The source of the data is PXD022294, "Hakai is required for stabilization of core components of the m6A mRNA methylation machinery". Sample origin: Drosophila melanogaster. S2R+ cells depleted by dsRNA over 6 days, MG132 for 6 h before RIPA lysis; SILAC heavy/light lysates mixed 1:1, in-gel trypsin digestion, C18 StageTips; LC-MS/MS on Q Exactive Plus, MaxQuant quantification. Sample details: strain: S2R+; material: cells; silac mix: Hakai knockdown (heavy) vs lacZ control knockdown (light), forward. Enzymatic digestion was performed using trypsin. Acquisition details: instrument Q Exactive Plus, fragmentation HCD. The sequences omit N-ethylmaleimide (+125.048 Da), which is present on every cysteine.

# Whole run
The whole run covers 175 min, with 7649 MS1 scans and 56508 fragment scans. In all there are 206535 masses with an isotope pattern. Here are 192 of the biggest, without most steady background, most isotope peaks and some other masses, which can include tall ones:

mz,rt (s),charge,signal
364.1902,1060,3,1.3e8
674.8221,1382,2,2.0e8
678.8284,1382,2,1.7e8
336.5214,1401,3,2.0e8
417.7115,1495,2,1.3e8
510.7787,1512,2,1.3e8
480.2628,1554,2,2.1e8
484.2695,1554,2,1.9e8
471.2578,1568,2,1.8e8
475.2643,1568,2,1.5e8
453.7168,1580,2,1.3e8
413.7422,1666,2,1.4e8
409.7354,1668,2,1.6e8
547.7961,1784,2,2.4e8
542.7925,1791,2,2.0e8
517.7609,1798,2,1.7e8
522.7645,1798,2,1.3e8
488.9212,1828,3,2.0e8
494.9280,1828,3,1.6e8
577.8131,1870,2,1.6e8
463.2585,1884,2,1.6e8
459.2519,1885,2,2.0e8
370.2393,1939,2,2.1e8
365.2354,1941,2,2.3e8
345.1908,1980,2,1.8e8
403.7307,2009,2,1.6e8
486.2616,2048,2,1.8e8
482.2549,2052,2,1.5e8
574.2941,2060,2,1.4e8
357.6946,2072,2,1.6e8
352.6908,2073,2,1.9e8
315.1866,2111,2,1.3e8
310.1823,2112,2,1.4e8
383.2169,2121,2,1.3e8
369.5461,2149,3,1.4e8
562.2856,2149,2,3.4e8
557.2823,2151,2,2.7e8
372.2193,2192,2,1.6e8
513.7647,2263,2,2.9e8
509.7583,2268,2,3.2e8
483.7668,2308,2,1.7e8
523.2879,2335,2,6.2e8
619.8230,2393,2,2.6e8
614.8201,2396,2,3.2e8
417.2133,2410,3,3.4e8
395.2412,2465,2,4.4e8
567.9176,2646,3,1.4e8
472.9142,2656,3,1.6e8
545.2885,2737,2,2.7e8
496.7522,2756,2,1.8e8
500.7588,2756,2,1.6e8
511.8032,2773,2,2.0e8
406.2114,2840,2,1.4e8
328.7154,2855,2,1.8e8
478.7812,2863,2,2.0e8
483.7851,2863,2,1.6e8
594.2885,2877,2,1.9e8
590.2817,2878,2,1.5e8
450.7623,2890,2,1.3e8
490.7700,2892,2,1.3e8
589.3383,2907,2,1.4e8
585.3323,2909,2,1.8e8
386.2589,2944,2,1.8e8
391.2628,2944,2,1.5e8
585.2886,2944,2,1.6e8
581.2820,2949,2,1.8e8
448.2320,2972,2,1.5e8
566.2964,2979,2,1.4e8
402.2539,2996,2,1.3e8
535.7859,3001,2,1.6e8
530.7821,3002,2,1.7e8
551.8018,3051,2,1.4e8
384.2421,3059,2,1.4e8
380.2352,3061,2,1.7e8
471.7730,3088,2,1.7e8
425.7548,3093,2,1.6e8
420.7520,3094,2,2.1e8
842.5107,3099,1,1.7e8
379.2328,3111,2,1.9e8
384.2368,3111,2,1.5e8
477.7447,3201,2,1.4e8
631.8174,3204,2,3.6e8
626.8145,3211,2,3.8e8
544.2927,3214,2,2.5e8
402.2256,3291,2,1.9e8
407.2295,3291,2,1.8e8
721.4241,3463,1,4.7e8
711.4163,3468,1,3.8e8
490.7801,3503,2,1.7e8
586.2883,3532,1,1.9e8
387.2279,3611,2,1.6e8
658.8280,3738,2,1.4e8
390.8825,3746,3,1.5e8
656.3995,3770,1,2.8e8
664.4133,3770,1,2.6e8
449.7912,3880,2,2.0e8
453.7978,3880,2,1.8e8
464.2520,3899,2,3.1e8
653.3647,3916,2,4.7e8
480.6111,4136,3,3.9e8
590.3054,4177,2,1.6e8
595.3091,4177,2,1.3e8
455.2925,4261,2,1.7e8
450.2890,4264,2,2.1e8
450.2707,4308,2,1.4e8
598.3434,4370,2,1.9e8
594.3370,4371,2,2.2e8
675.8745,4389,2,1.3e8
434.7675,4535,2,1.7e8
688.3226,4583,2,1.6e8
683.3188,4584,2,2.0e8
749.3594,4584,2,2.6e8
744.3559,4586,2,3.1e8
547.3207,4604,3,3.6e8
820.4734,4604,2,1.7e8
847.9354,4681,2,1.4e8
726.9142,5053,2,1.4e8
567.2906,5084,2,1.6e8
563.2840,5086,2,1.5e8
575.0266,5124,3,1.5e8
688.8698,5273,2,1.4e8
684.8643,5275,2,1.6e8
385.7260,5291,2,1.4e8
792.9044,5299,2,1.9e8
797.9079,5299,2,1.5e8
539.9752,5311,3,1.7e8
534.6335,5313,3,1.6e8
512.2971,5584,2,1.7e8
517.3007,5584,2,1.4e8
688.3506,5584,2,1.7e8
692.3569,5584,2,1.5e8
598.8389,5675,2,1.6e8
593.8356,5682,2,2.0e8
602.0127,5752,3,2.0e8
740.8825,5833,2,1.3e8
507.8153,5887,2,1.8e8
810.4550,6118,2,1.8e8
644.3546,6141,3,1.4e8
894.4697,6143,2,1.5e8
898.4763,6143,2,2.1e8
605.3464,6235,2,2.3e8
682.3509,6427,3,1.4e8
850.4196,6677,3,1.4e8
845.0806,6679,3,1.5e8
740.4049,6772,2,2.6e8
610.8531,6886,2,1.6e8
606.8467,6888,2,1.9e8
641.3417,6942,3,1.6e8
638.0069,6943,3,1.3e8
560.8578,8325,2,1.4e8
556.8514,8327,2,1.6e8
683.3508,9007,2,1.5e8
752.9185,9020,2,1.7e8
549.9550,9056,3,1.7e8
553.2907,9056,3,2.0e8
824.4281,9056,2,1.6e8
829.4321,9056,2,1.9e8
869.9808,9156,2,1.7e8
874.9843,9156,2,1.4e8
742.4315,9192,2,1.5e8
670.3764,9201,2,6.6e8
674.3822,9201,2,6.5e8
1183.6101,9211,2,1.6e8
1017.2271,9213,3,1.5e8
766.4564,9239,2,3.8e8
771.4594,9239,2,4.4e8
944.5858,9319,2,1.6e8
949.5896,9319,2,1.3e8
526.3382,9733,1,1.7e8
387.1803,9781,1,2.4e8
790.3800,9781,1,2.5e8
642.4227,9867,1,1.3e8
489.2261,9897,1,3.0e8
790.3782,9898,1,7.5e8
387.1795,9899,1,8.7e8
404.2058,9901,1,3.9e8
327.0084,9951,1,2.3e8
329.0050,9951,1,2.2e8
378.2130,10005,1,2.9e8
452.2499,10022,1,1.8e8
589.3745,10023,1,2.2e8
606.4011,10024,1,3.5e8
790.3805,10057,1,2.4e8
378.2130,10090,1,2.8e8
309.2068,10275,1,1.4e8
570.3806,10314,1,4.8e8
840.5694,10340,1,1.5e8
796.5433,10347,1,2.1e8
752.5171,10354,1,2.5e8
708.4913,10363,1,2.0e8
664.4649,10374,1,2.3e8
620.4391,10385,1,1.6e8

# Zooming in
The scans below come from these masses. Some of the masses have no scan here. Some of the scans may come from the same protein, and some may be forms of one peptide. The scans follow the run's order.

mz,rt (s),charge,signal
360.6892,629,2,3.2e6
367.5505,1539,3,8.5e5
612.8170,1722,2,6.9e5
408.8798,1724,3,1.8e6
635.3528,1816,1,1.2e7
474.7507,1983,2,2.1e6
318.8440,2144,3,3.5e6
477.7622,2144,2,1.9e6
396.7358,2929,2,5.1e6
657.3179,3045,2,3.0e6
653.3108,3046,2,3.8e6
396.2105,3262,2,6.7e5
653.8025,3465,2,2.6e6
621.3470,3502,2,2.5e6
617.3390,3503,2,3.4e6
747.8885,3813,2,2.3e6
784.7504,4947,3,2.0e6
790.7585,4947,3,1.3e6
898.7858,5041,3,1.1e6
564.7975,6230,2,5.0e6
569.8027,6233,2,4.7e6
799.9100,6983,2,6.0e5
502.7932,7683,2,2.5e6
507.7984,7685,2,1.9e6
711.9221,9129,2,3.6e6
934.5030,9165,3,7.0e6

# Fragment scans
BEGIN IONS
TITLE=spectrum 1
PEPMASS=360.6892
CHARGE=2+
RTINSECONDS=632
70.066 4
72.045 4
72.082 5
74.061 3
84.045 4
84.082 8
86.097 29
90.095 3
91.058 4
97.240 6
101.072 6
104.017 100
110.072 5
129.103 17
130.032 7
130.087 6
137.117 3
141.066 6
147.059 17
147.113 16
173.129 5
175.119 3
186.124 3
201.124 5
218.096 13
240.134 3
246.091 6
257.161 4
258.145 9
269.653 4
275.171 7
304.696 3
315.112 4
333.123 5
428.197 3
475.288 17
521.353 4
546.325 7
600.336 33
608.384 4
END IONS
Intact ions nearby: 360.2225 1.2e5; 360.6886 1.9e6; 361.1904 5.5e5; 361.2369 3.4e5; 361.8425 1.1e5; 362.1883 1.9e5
Ranking:
1. GMGSLQK | moderate, 80%
Interpreted peaks: L/I immonium (86.097), y4+ (475.288), y1-H2O+ (129.103), y1+ (147.113), a3+ (218.096), y2-NH3+ (258.145), K-NH3 immonium (84.082), y2+ (275.171), y1-NH3+ (130.087), b3+ (246.091), Q immonium (101.072), b4+ (333.123), Q-NH3 immonium (84.045), y2-H2O+ (257.161), b4-H2O+ (315.112), b5-H2O+ (428.197)

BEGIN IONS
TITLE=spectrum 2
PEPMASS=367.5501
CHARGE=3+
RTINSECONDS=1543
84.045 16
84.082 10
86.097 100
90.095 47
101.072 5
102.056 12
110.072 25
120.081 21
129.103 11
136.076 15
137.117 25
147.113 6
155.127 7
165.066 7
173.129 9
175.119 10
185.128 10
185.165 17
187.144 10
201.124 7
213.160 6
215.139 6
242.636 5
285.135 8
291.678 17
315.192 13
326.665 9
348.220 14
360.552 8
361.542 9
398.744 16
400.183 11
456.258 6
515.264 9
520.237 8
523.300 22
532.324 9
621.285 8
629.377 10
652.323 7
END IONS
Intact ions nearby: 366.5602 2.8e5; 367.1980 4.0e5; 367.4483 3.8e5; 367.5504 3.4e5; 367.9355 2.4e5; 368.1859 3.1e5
Ranking:
1. K(+8)AYTPPHLR(+10) | very weak, 30%
Interpreted peaks: L/I immonium (86.097), H immonium (110.072), Y immonium (136.076), y5++ (315.192), y1+ (185.128), y5+ (629.377), prec-H2O+++ (361.542), y4+ (532.324)

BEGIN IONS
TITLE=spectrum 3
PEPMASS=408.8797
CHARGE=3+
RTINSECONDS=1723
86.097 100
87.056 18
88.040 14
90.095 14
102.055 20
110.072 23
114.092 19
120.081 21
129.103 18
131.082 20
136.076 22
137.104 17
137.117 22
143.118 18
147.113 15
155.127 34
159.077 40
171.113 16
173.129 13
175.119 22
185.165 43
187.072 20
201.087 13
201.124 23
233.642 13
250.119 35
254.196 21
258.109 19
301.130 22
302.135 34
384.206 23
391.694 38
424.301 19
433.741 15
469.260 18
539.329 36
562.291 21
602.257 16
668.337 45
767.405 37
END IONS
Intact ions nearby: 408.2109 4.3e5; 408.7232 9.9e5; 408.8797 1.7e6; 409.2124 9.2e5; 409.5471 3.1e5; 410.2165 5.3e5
Ranking:
1. TGEAVVSDYKR | very strong, 99%
Interpreted peaks: y5+ (668.337), b2+ (159.077), y6+ (767.405), internal VSD (302.135), y6++ (384.206), Y immonium (136.076), y1+ (175.119), y10++ (562.291), a2+ (131.082), E immonium (102.055), internal GEA (258.109), y8++ (469.260), y7++ (433.741), D immonium (88.040), y3++ (233.642)

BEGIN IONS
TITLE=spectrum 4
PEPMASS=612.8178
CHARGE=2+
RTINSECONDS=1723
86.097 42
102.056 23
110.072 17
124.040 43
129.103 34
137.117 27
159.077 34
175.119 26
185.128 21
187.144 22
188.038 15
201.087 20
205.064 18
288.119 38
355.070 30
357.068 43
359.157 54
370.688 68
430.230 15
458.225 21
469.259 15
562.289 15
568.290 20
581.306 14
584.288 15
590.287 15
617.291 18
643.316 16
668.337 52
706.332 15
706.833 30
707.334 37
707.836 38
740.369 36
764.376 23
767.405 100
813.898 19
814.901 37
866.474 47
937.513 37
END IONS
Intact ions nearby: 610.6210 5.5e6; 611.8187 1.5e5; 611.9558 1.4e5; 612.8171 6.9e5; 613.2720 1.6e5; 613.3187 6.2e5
The same neutral mass as scan 3, in a different charge state and at about the same time. Recurring here: scan 3's b2+, y1+, y5+, y6+, y8++ and y10++.
Ranking:
1. TGEAVVSDYKR | very strong, 99%
Interpreted peaks: y6+ (767.405), b4+ (359.157), y5+ (668.337), y7+ (866.474), b3+ (288.119), y8+ (937.513), b2+ (159.077), y1+ (175.119), E immonium (102.056), b5+ (458.225), a5+ (430.230), y8++ (469.259), y10++ (562.289), y4+ (581.306)

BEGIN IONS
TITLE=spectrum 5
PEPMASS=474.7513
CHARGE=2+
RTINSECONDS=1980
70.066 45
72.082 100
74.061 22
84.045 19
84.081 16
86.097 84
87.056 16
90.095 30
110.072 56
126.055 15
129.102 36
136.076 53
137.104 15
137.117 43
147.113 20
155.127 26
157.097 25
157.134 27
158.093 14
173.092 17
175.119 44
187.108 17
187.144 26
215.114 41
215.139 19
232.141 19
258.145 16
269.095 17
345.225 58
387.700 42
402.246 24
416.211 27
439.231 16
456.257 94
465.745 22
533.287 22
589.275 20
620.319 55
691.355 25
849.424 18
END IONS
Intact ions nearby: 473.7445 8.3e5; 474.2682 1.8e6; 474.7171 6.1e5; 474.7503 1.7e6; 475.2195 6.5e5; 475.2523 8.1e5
Ranking:
1. VGTASMAVGR | very strong, 99%
Interpreted peaks: V immonium (72.082), y6+ (620.319), y1+ (175.119), y8-H2O++ (387.700), y2-NH3+ (215.114), a2+ (129.102), b5+ (416.211), b2+ (157.097), y7+ (691.355), y4+ (402.246), T immonium (74.061), prec-H2O++ (465.745), y5+ (533.287), y2+ (232.141), y9+ (849.424), internal TA (173.092), b3+ (258.145), y1-NH3+ (158.093)

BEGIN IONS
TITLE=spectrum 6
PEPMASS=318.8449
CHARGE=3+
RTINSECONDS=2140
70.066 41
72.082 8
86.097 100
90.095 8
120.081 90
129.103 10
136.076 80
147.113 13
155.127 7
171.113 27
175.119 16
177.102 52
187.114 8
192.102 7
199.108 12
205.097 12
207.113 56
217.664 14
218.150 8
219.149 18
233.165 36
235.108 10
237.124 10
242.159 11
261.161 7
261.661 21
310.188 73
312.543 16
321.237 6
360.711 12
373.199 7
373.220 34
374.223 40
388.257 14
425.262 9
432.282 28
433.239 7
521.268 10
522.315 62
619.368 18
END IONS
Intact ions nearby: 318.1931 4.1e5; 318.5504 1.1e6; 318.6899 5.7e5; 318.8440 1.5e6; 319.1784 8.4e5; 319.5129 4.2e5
Ranking:
1. AYTPPHLR | very strong, 99%
Interpreted peaks: L/I immonium (86.097), Y immonium (136.076), y5++ (310.188), y4+ (522.315), a2+ (207.113), P immonium (70.066), internal TP-CO (171.113), y4++ (261.661), y5+ (619.368), y1+ (175.119), internal TP (199.108), y6++ (360.711), b2+ (235.108), y3+ (425.262), y7-H2O++ (433.239)

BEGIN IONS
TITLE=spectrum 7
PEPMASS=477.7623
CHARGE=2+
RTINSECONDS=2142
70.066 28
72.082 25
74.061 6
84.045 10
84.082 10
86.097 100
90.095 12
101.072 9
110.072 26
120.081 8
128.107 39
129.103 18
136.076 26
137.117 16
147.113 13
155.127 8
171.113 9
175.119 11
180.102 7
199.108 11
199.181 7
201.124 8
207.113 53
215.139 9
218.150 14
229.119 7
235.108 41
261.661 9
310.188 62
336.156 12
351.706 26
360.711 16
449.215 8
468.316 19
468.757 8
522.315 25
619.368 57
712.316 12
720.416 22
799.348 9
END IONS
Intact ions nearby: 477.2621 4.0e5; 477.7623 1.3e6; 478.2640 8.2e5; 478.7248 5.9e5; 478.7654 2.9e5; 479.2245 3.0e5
The same neutral mass as scan 6, in a different charge state and at about the same time. Shared peaks include scan 6's b2+, y1+, y4+, y4++, y5+, y5++ and y6++.
Ranking:
1. AYTPPHLR | strong, 95%
Interpreted peaks: L/I immonium (86.097), y5++ (310.188), y5+ (619.368), a2+ (207.113), b2+ (235.108), P immonium (70.066), y6-H2O++ (351.706), H immonium (110.072), Y immonium (136.076), y4+ (522.315), y6+ (720.416), y6++ (360.711), b3+ (336.156), y1+ (175.119), internal TP (199.108), internal TP-CO (171.113), y4++ (261.661), prec-H2O++ (468.757), T immonium (74.061)

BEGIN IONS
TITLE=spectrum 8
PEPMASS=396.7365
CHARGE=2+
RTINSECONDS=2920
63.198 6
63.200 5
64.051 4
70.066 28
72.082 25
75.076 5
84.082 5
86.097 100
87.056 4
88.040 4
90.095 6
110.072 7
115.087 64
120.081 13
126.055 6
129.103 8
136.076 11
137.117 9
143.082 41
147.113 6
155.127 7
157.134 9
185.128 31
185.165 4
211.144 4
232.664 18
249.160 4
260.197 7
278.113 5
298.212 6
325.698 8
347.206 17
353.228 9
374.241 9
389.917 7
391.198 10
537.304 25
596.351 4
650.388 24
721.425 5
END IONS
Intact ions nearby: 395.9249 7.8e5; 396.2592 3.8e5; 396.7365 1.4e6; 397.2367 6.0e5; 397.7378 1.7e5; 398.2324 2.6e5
Ranking:
1. AALYNLK | very strong, 99%
Interpreted peaks: L/I immonium (86.097), a2+ (115.087), b2+ (143.082), internal AL (185.128), y4+ (537.304), y5+ (650.388), Y immonium (136.076), internal LYN (391.198), y3+ (374.241), internal AL-CO (157.134), y5++ (325.698), y1-H2O+ (129.103), y2+ (260.197), y1+ (147.113), y6+ (721.425), internal YN (278.113), K-NH3 immonium (84.082), N immonium (87.056)

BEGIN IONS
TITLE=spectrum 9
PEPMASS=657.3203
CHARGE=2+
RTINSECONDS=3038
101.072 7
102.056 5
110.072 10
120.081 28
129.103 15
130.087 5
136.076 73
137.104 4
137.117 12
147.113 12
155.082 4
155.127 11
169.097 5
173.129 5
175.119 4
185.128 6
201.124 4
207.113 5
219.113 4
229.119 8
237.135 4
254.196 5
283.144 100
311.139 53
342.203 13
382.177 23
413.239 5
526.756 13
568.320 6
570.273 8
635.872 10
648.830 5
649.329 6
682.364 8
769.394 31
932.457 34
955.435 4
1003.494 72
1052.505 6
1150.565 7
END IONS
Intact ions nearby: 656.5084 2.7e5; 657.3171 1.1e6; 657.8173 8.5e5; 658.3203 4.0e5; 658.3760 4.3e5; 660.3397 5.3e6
Ranking:
1. YFAYSNGQEVK(+8) | very strong, 99%
Interpreted peaks: a2+ (283.144), Y immonium (136.076), y9+ (1003.494), b2+ (311.139), y8+ (932.457), y7+ (769.394), F immonium (120.081), b3+ (382.177), y1-H2O+ (137.117), y1+ (155.127), y6+ (682.364), internal EV (229.119), Q immonium (101.072), y10+ (1150.565), y5+ (568.320), y2+ (254.196), E immonium (102.056), internal EV-CO (201.124), internal FA (219.113)

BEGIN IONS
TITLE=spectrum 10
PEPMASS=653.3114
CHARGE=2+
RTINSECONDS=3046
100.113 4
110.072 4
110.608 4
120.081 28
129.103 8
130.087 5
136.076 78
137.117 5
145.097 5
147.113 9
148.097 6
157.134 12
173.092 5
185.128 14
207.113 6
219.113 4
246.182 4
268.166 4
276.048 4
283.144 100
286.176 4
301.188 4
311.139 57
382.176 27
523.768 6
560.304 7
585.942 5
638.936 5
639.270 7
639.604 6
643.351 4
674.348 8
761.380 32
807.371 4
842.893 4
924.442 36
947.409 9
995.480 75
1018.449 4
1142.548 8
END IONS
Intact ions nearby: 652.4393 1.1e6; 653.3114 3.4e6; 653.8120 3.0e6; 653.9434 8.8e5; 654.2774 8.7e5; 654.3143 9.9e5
Against scan 9, the neutral mass is about 8.02 Da lighter. The peaks in common include that scan's b2+ and b3+. Shifted by that mass: that scan's y1+ to 147.113, y2+ to 246.182, y5+ to 560.304, y6+ to 674.348, y7+ to 761.380.
Ranking:
1. YFAYSNGQEVK | very strong, 99%
Interpreted peaks: a2+ (283.144), Y immonium (136.076), y9+ (995.480), b2+ (311.139), y8+ (924.442), y7+ (761.380), F immonium (120.081), b3+ (382.176), y1+ (147.113), y1-H2O+ (129.103), y6+ (674.348), y10+ (1142.548), y5+ (560.304), y1-NH3+ (130.087), internal FA (219.113), y2+ (246.182)

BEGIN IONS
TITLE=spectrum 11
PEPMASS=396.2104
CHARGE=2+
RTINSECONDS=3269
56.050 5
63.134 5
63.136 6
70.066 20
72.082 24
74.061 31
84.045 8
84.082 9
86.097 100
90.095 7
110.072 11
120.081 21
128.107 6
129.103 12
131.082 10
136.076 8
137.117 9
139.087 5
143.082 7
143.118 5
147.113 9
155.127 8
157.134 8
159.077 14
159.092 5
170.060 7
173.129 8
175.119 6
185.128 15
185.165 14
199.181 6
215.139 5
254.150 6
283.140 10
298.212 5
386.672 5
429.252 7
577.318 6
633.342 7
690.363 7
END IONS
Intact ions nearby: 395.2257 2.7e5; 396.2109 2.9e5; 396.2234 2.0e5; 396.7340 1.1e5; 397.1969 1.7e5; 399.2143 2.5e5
Ranking:
1. TGGFMLR(+10) | moderate, 80%
Interpreted peaks: L/I immonium (86.097), a1+ (74.061), F immonium (120.081), y1+ (185.128), b2+ (159.077), a2+ (131.082), y5+ (633.342), y3+ (429.252), y6+ (690.363), y2+ (298.212)

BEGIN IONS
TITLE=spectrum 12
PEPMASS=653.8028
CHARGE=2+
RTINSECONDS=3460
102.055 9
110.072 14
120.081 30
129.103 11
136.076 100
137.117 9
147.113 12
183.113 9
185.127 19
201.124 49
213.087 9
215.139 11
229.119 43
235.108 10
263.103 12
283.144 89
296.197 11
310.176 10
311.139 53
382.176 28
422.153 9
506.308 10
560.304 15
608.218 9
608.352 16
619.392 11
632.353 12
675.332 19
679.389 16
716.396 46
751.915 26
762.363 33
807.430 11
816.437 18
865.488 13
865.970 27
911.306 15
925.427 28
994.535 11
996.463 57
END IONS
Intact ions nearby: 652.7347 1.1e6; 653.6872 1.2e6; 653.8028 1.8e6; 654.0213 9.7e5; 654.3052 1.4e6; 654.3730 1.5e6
Compared with scan 10, the neutral mass is about 0.98 Da heavier. Shared peaks include that scan's b2+, b3+, y1+ and y5+. Moved by the same mass: scan 10's y6+ to 675.332, y7+ to 762.363, y8+ to 925.427, y9+ to 996.463.
Ranking:
1. YFAYSN(deam)GQEVK | very strong, 98%
Interpreted peaks: Y immonium (136.076), a2+ (283.144), y9+ (996.463), b2+ (311.139), internal EV-CO (201.124), internal EV (229.119), y7+ (762.363), F immonium (120.081), y8+ (925.427), b3+ (382.176), y6+ (675.332), y5+ (560.304), y1+ (147.113), y1-H2O+ (129.103), internal AY (235.108), E immonium (102.055)

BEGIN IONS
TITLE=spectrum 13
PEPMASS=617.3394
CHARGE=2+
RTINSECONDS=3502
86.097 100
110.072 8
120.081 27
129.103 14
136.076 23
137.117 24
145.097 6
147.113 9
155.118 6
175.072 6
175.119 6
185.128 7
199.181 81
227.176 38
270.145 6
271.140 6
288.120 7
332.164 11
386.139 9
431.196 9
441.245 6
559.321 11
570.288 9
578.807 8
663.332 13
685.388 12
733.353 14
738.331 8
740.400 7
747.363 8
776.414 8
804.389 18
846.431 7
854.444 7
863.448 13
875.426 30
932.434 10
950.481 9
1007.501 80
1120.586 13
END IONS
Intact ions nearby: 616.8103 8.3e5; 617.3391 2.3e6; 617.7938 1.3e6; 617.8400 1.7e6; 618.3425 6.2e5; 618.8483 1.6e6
Ranking:
1. ILGSSLSENSVK | very strong, 99%
Interpreted peaks: L/I immonium (86.097), a2+ (199.181), y10+ (1007.501), b2+ (227.176), y1-H2O+ (129.103), y6+ (663.332), y11+ (1120.586), y8+ (863.448), y1+ (147.113), y9+ (950.481), y7+ (776.414), internal SS (175.072)

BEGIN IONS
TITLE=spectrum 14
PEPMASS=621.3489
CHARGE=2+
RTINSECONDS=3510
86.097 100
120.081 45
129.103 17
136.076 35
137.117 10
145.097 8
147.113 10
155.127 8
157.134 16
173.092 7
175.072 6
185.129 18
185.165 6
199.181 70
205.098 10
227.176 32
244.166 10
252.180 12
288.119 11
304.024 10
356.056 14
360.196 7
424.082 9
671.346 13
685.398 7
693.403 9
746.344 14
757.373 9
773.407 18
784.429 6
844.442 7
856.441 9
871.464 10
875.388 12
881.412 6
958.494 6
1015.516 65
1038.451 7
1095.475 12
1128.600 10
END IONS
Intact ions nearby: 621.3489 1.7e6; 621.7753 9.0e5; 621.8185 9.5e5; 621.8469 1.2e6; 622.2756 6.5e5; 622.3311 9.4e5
Against scan 13, the neutral mass is about 8.02 Da heavier. The peaks in common include that scan's b2+. Moved by the same mass: scan 13's y1+ to 155.127, y6+ to 671.346, y7+ to 784.429, y8+ to 871.464, y9+ to 958.494.
Ranking:
1. ILGSSLSENSVK(+8) | very strong, 99%
Interpreted peaks: L/I immonium (86.097), a2+ (199.181), y10+ (1015.516), b2+ (227.176), y6+ (671.346), y1-H2O+ (137.117), y8+ (871.464), y11+ (1128.600), y1+ (155.127), y9+ (958.494), y7+ (784.429), internal SS (175.072)

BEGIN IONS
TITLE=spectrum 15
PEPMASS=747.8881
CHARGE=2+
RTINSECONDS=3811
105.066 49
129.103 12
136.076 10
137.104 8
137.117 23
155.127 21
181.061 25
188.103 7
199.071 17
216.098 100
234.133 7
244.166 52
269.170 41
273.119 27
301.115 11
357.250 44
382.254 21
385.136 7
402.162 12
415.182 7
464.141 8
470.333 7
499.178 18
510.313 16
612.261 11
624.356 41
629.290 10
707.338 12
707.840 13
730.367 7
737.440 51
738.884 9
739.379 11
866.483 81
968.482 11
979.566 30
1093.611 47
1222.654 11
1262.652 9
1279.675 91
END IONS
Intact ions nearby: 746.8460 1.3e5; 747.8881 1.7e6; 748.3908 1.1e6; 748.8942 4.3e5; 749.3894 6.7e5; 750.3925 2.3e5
Ranking:
1. SQGENLELNQLNK(+8) | very strong, 99%
Interpreted peaks: b2+ (216.098), y11+ (1279.675), y7+ (866.483), y6+ (737.440), y9+ (1093.611), y2+ (269.170), y5+ (624.356), y8+ (979.566), b3+ (273.119), y1-H2O+ (137.117), y1+ (155.127), y3+ (382.254), b5-NH3+ (499.178), b2-NH3+ (199.071), y4+ (510.313), b4+ (402.162), y10+ (1222.654), internal GEN (301.115), prec-NH3++ (739.379), b6-NH3+ (612.261), b6+ (629.290), y11-NH3+ (1262.652), prec-H2O++ (738.884), a2+ (188.103), b4-NH3+ (385.136)

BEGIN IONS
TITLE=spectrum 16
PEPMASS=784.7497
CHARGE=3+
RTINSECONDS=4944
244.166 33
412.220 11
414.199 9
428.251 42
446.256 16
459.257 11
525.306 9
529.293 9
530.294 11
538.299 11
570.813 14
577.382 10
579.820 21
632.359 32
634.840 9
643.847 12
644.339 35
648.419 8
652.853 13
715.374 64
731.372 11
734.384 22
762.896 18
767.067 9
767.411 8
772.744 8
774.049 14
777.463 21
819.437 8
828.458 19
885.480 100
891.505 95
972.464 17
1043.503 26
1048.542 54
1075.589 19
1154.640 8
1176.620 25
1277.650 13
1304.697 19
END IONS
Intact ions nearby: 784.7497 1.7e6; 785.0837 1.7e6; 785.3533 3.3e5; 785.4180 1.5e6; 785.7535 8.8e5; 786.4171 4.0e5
Ranking:
1. RPPLLAENPSTQYGIANASGAPK | very strong, 99%
Interpreted peaks: y10+ (885.480), b8+ (891.505), y8+ (715.374), y11+ (1048.542), y7+ (644.339), y2+ (244.166), prec++ (1176.620), b13++ (734.384), b7+ (777.463), b11-H2O++ (579.820), y9+ (828.458), b10+ (1075.589), b12+ (1304.697), b14++ (762.896), b8++ (446.256), b12++ (652.853), y13+ (1277.650), b12-H2O++ (643.847), b10++ (538.299), y15++ (731.372), y6+ (530.294), y5+ (459.257), b5+ (577.382), internal PSTQ (414.199), b10-H2O++ (529.293), b15++ (819.437), b6+ (648.419)

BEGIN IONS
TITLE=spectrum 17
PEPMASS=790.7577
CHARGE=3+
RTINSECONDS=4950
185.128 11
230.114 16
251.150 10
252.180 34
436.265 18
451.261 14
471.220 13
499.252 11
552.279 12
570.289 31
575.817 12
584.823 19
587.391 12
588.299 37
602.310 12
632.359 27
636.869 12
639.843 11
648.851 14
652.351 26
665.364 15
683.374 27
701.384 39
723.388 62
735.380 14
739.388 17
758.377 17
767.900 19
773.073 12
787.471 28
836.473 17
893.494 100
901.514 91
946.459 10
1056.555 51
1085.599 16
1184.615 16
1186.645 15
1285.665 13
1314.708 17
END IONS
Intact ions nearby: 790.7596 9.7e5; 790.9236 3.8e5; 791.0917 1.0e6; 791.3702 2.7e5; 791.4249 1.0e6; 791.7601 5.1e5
Ranking:
1. R(+10)PPLLAENPSTQYGIANASGAPK(+8) | very strong, 99%
Interpreted peaks: y10+ (893.494), b8+ (901.514), y8+ (723.388), y11+ (1056.555), y2+ (252.180), b7+ (787.471), y7+ (652.351), b14++ (767.900), b11-H2O++ (584.823), b13++ (739.388), b12+ (1314.708), y9+ (836.473), y12+ (1184.615), b10+ (1085.599), internal TQ (230.114), b11+ (1186.645), b12-H2O++ (648.851), b8++ (451.261), y15++ (735.380), y13+ (1285.665), b5+ (587.391), internal LA (185.128)

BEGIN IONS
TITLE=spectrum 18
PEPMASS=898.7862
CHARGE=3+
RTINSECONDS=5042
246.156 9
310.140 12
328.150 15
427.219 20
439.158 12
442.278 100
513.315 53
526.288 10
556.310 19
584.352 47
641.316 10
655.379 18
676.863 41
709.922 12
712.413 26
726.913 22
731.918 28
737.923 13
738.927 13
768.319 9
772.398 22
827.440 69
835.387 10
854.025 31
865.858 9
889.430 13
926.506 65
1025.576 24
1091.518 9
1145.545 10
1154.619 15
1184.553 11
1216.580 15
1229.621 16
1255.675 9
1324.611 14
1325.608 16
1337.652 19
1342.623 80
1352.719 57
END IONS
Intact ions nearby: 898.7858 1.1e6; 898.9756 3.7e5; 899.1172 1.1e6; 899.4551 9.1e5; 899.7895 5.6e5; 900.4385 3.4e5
Ranking:
1. KDVNVVNGGDADSAPTEVVDQAAPVAR | very strong, 99%
Interpreted peaks: y4+ (442.278), b14+ (1342.623), y8+ (827.440), y9+ (926.506), y13+ (1352.719), y5+ (513.315), y6+ (584.352), y13++ (676.863), y7+ (712.413), y10+ (1025.576), internal PTEV (427.219), b5+ (556.310), b6+ (655.379), b14-NH3+ (1325.608), y11+ (1154.619), b25-NH3++ (1216.580), internal PTE (328.150), b14-H2O+ (1324.611), internal PTE-H2O (310.140), b12+ (1184.553), b17++ (835.387), internal PTEVVD (641.316), internal PTEVV (526.288), b22++ (1091.518), y12+ (1255.675), y2+ (246.156)

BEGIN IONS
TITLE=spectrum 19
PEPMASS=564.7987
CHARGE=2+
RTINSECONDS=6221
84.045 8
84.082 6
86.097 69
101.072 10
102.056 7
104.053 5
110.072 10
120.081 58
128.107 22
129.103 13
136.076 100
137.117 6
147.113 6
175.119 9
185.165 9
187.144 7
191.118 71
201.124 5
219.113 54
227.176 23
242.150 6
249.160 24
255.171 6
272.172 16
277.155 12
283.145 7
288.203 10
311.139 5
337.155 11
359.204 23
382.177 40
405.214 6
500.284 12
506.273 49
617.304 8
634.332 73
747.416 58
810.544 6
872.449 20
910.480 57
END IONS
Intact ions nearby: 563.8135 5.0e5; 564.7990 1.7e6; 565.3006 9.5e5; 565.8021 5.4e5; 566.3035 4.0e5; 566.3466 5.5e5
Ranking:
1. AFYLQFSPR | very strong, 99%
Interpreted peaks: Y immonium (136.076), y5+ (634.332), a2+ (191.118), L/I immonium (86.097), F immonium (120.081), y6+ (747.416), y7+ (910.480), b2+ (219.113), y4+ (506.273), b3+ (382.177), internal YL-CO (249.160), y3+ (359.204), y2+ (272.172), internal YL (277.155), Q immonium (101.072), y1+ (175.119), y5-NH3+ (617.304), Q-NH3 immonium (84.045), internal FY-CO (283.145), internal LQ (242.150), internal YLQ (405.214), internal FY (311.139)

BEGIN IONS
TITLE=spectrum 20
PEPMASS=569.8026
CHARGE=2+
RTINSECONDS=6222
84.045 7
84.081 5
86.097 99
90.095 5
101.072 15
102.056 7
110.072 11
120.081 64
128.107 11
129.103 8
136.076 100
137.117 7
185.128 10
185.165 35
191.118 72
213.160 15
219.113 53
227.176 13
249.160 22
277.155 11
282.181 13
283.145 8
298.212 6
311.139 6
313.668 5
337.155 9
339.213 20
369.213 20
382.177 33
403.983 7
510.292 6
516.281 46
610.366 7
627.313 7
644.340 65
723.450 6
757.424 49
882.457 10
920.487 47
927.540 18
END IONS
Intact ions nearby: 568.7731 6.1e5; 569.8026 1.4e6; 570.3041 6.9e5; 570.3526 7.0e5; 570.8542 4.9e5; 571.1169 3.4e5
Relative to scan 19, this peptide measures about 10.01 Da heavier. Recurring here: scan 19's b2+ and b3+. Moved by the same mass: that scan's y1+ to 185.128, y2+ to 282.181, y3+ to 369.213, y4+ to 516.281, y5+ to 644.340.
Ranking:
1. AFYLQFSPR(+10) | very strong, 99%
Interpreted peaks: Y immonium (136.076), L/I immonium (86.097), a2+ (191.118), y5+ (644.340), F immonium (120.081), b2+ (219.113), y6+ (757.424), y7+ (920.487), y4+ (516.281), b3+ (382.177), internal YL-CO (249.160), y3+ (369.213), Q immonium (101.072), y2+ (282.181), internal YL (277.155), y1+ (185.128), internal FY-CO (283.145), y5-NH3+ (627.313), Q-NH3 immonium (84.045), internal FY (311.139), y5-H2O++ (313.668)

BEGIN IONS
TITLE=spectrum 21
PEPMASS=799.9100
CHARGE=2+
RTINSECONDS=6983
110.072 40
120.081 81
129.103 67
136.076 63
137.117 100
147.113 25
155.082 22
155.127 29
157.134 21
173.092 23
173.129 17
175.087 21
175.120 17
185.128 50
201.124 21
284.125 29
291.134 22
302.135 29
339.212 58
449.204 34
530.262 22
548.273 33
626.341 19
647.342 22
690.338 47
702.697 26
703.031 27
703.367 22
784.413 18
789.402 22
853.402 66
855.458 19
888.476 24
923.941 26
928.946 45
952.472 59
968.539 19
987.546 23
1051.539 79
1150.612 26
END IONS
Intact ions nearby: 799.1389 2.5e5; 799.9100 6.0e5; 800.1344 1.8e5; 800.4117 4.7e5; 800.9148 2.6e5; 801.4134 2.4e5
Ranking:
1. ATEFVVVYGFM(ox)PSK(+8) | very strong, 99%
Interpreted peaks: y1-H2O+ (137.117), F immonium (120.081), y9+ (1051.539), y7+ (853.402), Y immonium (136.076), y8+ (952.472), y3+ (339.212), y6+ (690.338), b4+ (449.204), b5+ (548.273), b3-H2O+ (284.125), b3+ (302.135), y1+ (155.127), y10+ (1150.612), y8-CH4SO+ (888.476), b2+ (173.092), y9-CH4SO+ (987.546), b2-H2O+ (155.082), b6+ (647.342), b5-H2O+ (530.262), y7-CH4SO+ (789.402), y6-CH4SO+ (626.341)

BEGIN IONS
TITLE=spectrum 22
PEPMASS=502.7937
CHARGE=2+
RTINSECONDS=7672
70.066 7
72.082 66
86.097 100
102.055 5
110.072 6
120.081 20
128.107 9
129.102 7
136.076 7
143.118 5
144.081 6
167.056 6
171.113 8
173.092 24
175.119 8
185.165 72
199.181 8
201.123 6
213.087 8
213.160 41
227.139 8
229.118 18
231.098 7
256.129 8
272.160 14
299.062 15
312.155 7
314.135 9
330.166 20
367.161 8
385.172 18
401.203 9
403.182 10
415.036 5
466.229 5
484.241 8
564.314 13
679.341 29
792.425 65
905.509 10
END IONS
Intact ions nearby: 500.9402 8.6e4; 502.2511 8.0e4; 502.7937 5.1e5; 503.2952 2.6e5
Ranking:
1. VLLDELFR | very strong, 99%
Interpreted peaks: L/I immonium (86.097), a2+ (185.165), V immonium (72.082), y6+ (792.425), b2+ (213.160), y5+ (679.341), F immonium (120.081), internal LD (229.118), y4+ (564.314), y7+ (905.509), y1+ (175.119), internal LD-CO (201.123), E immonium (102.055)

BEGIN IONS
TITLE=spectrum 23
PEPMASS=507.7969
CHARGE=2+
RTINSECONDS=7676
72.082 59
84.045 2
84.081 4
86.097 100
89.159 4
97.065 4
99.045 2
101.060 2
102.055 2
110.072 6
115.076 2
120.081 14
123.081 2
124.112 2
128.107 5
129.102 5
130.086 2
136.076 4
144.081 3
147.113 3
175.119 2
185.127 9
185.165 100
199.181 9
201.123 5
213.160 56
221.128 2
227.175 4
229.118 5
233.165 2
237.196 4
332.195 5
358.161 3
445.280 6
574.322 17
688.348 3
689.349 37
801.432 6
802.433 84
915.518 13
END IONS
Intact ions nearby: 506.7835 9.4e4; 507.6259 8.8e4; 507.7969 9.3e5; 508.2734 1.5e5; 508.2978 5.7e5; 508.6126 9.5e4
Compared with scan 22, the neutral mass is about 10.01 Da heavier. The peaks in common include scan 22's b2+. Moved by the same mass: that scan's y1+ to 185.127, y4+ to 574.322, y5+ to 689.349, y6+ to 802.433, y7+ to 915.518.
Ranking:
1. VLLDELFR(+10) | very strong, 99%
Interpreted peaks: a2+ (185.165), L/I immonium (86.097), y6+ (802.433), V immonium (72.082), b2+ (213.160), y5+ (689.349), y4+ (574.322), F immonium (120.081), y7+ (915.518), internal LL-CO (199.181), y1+ (185.127), y3+ (445.280), internal LD (229.118), internal LD-CO (201.123), y2+ (332.195), internal LL (227.175), internal LDE (358.161), E-H2O immonium (84.045), E immonium (102.055)

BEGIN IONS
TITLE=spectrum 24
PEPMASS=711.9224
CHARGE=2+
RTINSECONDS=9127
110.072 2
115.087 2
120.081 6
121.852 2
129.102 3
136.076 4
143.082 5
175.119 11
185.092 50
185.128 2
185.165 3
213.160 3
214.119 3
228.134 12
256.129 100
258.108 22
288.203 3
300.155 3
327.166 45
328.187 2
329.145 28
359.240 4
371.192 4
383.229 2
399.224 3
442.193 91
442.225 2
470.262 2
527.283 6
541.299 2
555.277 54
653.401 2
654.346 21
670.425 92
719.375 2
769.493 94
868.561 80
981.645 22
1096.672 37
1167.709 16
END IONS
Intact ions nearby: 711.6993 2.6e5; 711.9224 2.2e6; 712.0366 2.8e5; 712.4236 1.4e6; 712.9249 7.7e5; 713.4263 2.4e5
Ranking:
1. (ac)-AAAADLVVPTLAIR | very strong, 99%
Interpreted peaks: b3+ (256.129), y7+ (769.493), y6+ (670.425), b5+ (442.193), y8+ (868.561), b6+ (555.277), b2+ (185.092), b4+ (327.166), y10+ (1096.672), internal AAAD (329.145), y9+ (981.645), internal AAD (258.108), b7+ (654.346), y11+ (1167.709), a3+ (228.134), y1+ (175.119), a6+ (527.283), internal AA (143.082), internal AADL (371.192), y3+ (359.240), y2+ (288.203), internal LV (213.160), internal ADL (300.155), internal LV-CO (185.165), internal AAA (214.119), internal ADLV (399.224), internal PTLA (383.229), y6-NH3+ (653.401), internal DLV (328.187), internal LA (185.128), internal AA-CO (115.087)

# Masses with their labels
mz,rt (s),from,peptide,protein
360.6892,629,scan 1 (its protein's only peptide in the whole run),GMGSLQK (uncertain),"LD07878p (Q7K155), if the peptide is right (rests on one peptide)"
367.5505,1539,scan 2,K(+8)AYTPPHLR(+10) (only a guess),"eIF2A, if the peptide is right"
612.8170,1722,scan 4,TGEAVVSDYKR,spartin
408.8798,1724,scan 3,TGEAVVSDYKR,spartin
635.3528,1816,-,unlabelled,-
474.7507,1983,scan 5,VGTASMAVGR,spartin
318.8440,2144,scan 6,AYTPPHLR,eIF2A
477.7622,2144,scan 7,AYTPPHLR,eIF2A
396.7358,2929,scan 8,AALYNLK,eIF2A
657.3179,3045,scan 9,YFAYSNGQEVK(+8),eIF2A
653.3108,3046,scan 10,YFAYSNGQEVK,eIF2A
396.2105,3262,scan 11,TGGFMLR(+10) (uncertain),"spartin, if the peptide is right"
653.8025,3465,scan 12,YFAYSN(deam)GQEVK,eIF2A
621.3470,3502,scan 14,ILGSSLSENSVK(+8),spartin
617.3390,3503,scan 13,ILGSSLSENSVK,spartin
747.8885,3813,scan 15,SQGENLELNQLNK(+8),eIF2A
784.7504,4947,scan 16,RPPLLAENPSTQYGIANASGAPK,spartin
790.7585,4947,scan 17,R(+10)PPLLAENPSTQYGIANASGAPK(+8),spartin
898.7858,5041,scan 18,KDVNVVNGGDADSAPTEVVDQAAPVAR,eIF2A
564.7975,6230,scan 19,AFYLQFSPR,eIF2A
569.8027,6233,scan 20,AFYLQFSPR(+10),eIF2A
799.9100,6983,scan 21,ATEFVVVYGFM(ox)PSK(+8),eIF2A
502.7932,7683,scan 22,VLLDELFR,spartin
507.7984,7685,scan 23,VLLDELFR(+10),spartin
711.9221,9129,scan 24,(ac)-AAAADLVVPTLAIR,eIF2A
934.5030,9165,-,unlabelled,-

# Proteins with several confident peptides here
- Scans 3, 4, 5, 13, 14, 16, 17, 22 and 23: 5 peptides of Protein spartin (spartin, Q9VN45). These scans cover residues 123-145, 165-172, 396-405, 461-472 and 519-529 of its 553 residues. Scan 11 may belong here too.
- Scans 6, 7, 8, 9, 10, 12, 15, 18, 19, 20, 21 and 24: 8 peptides of Eukaryotic translation initiation factor 2A (eIF2A, Q9VNX8). These scans cover residues 2-15, 57-67, 90-98, 301-321, 461-468, 513-539 and 608-620 of its 638 residues. Scan 2 may belong here too.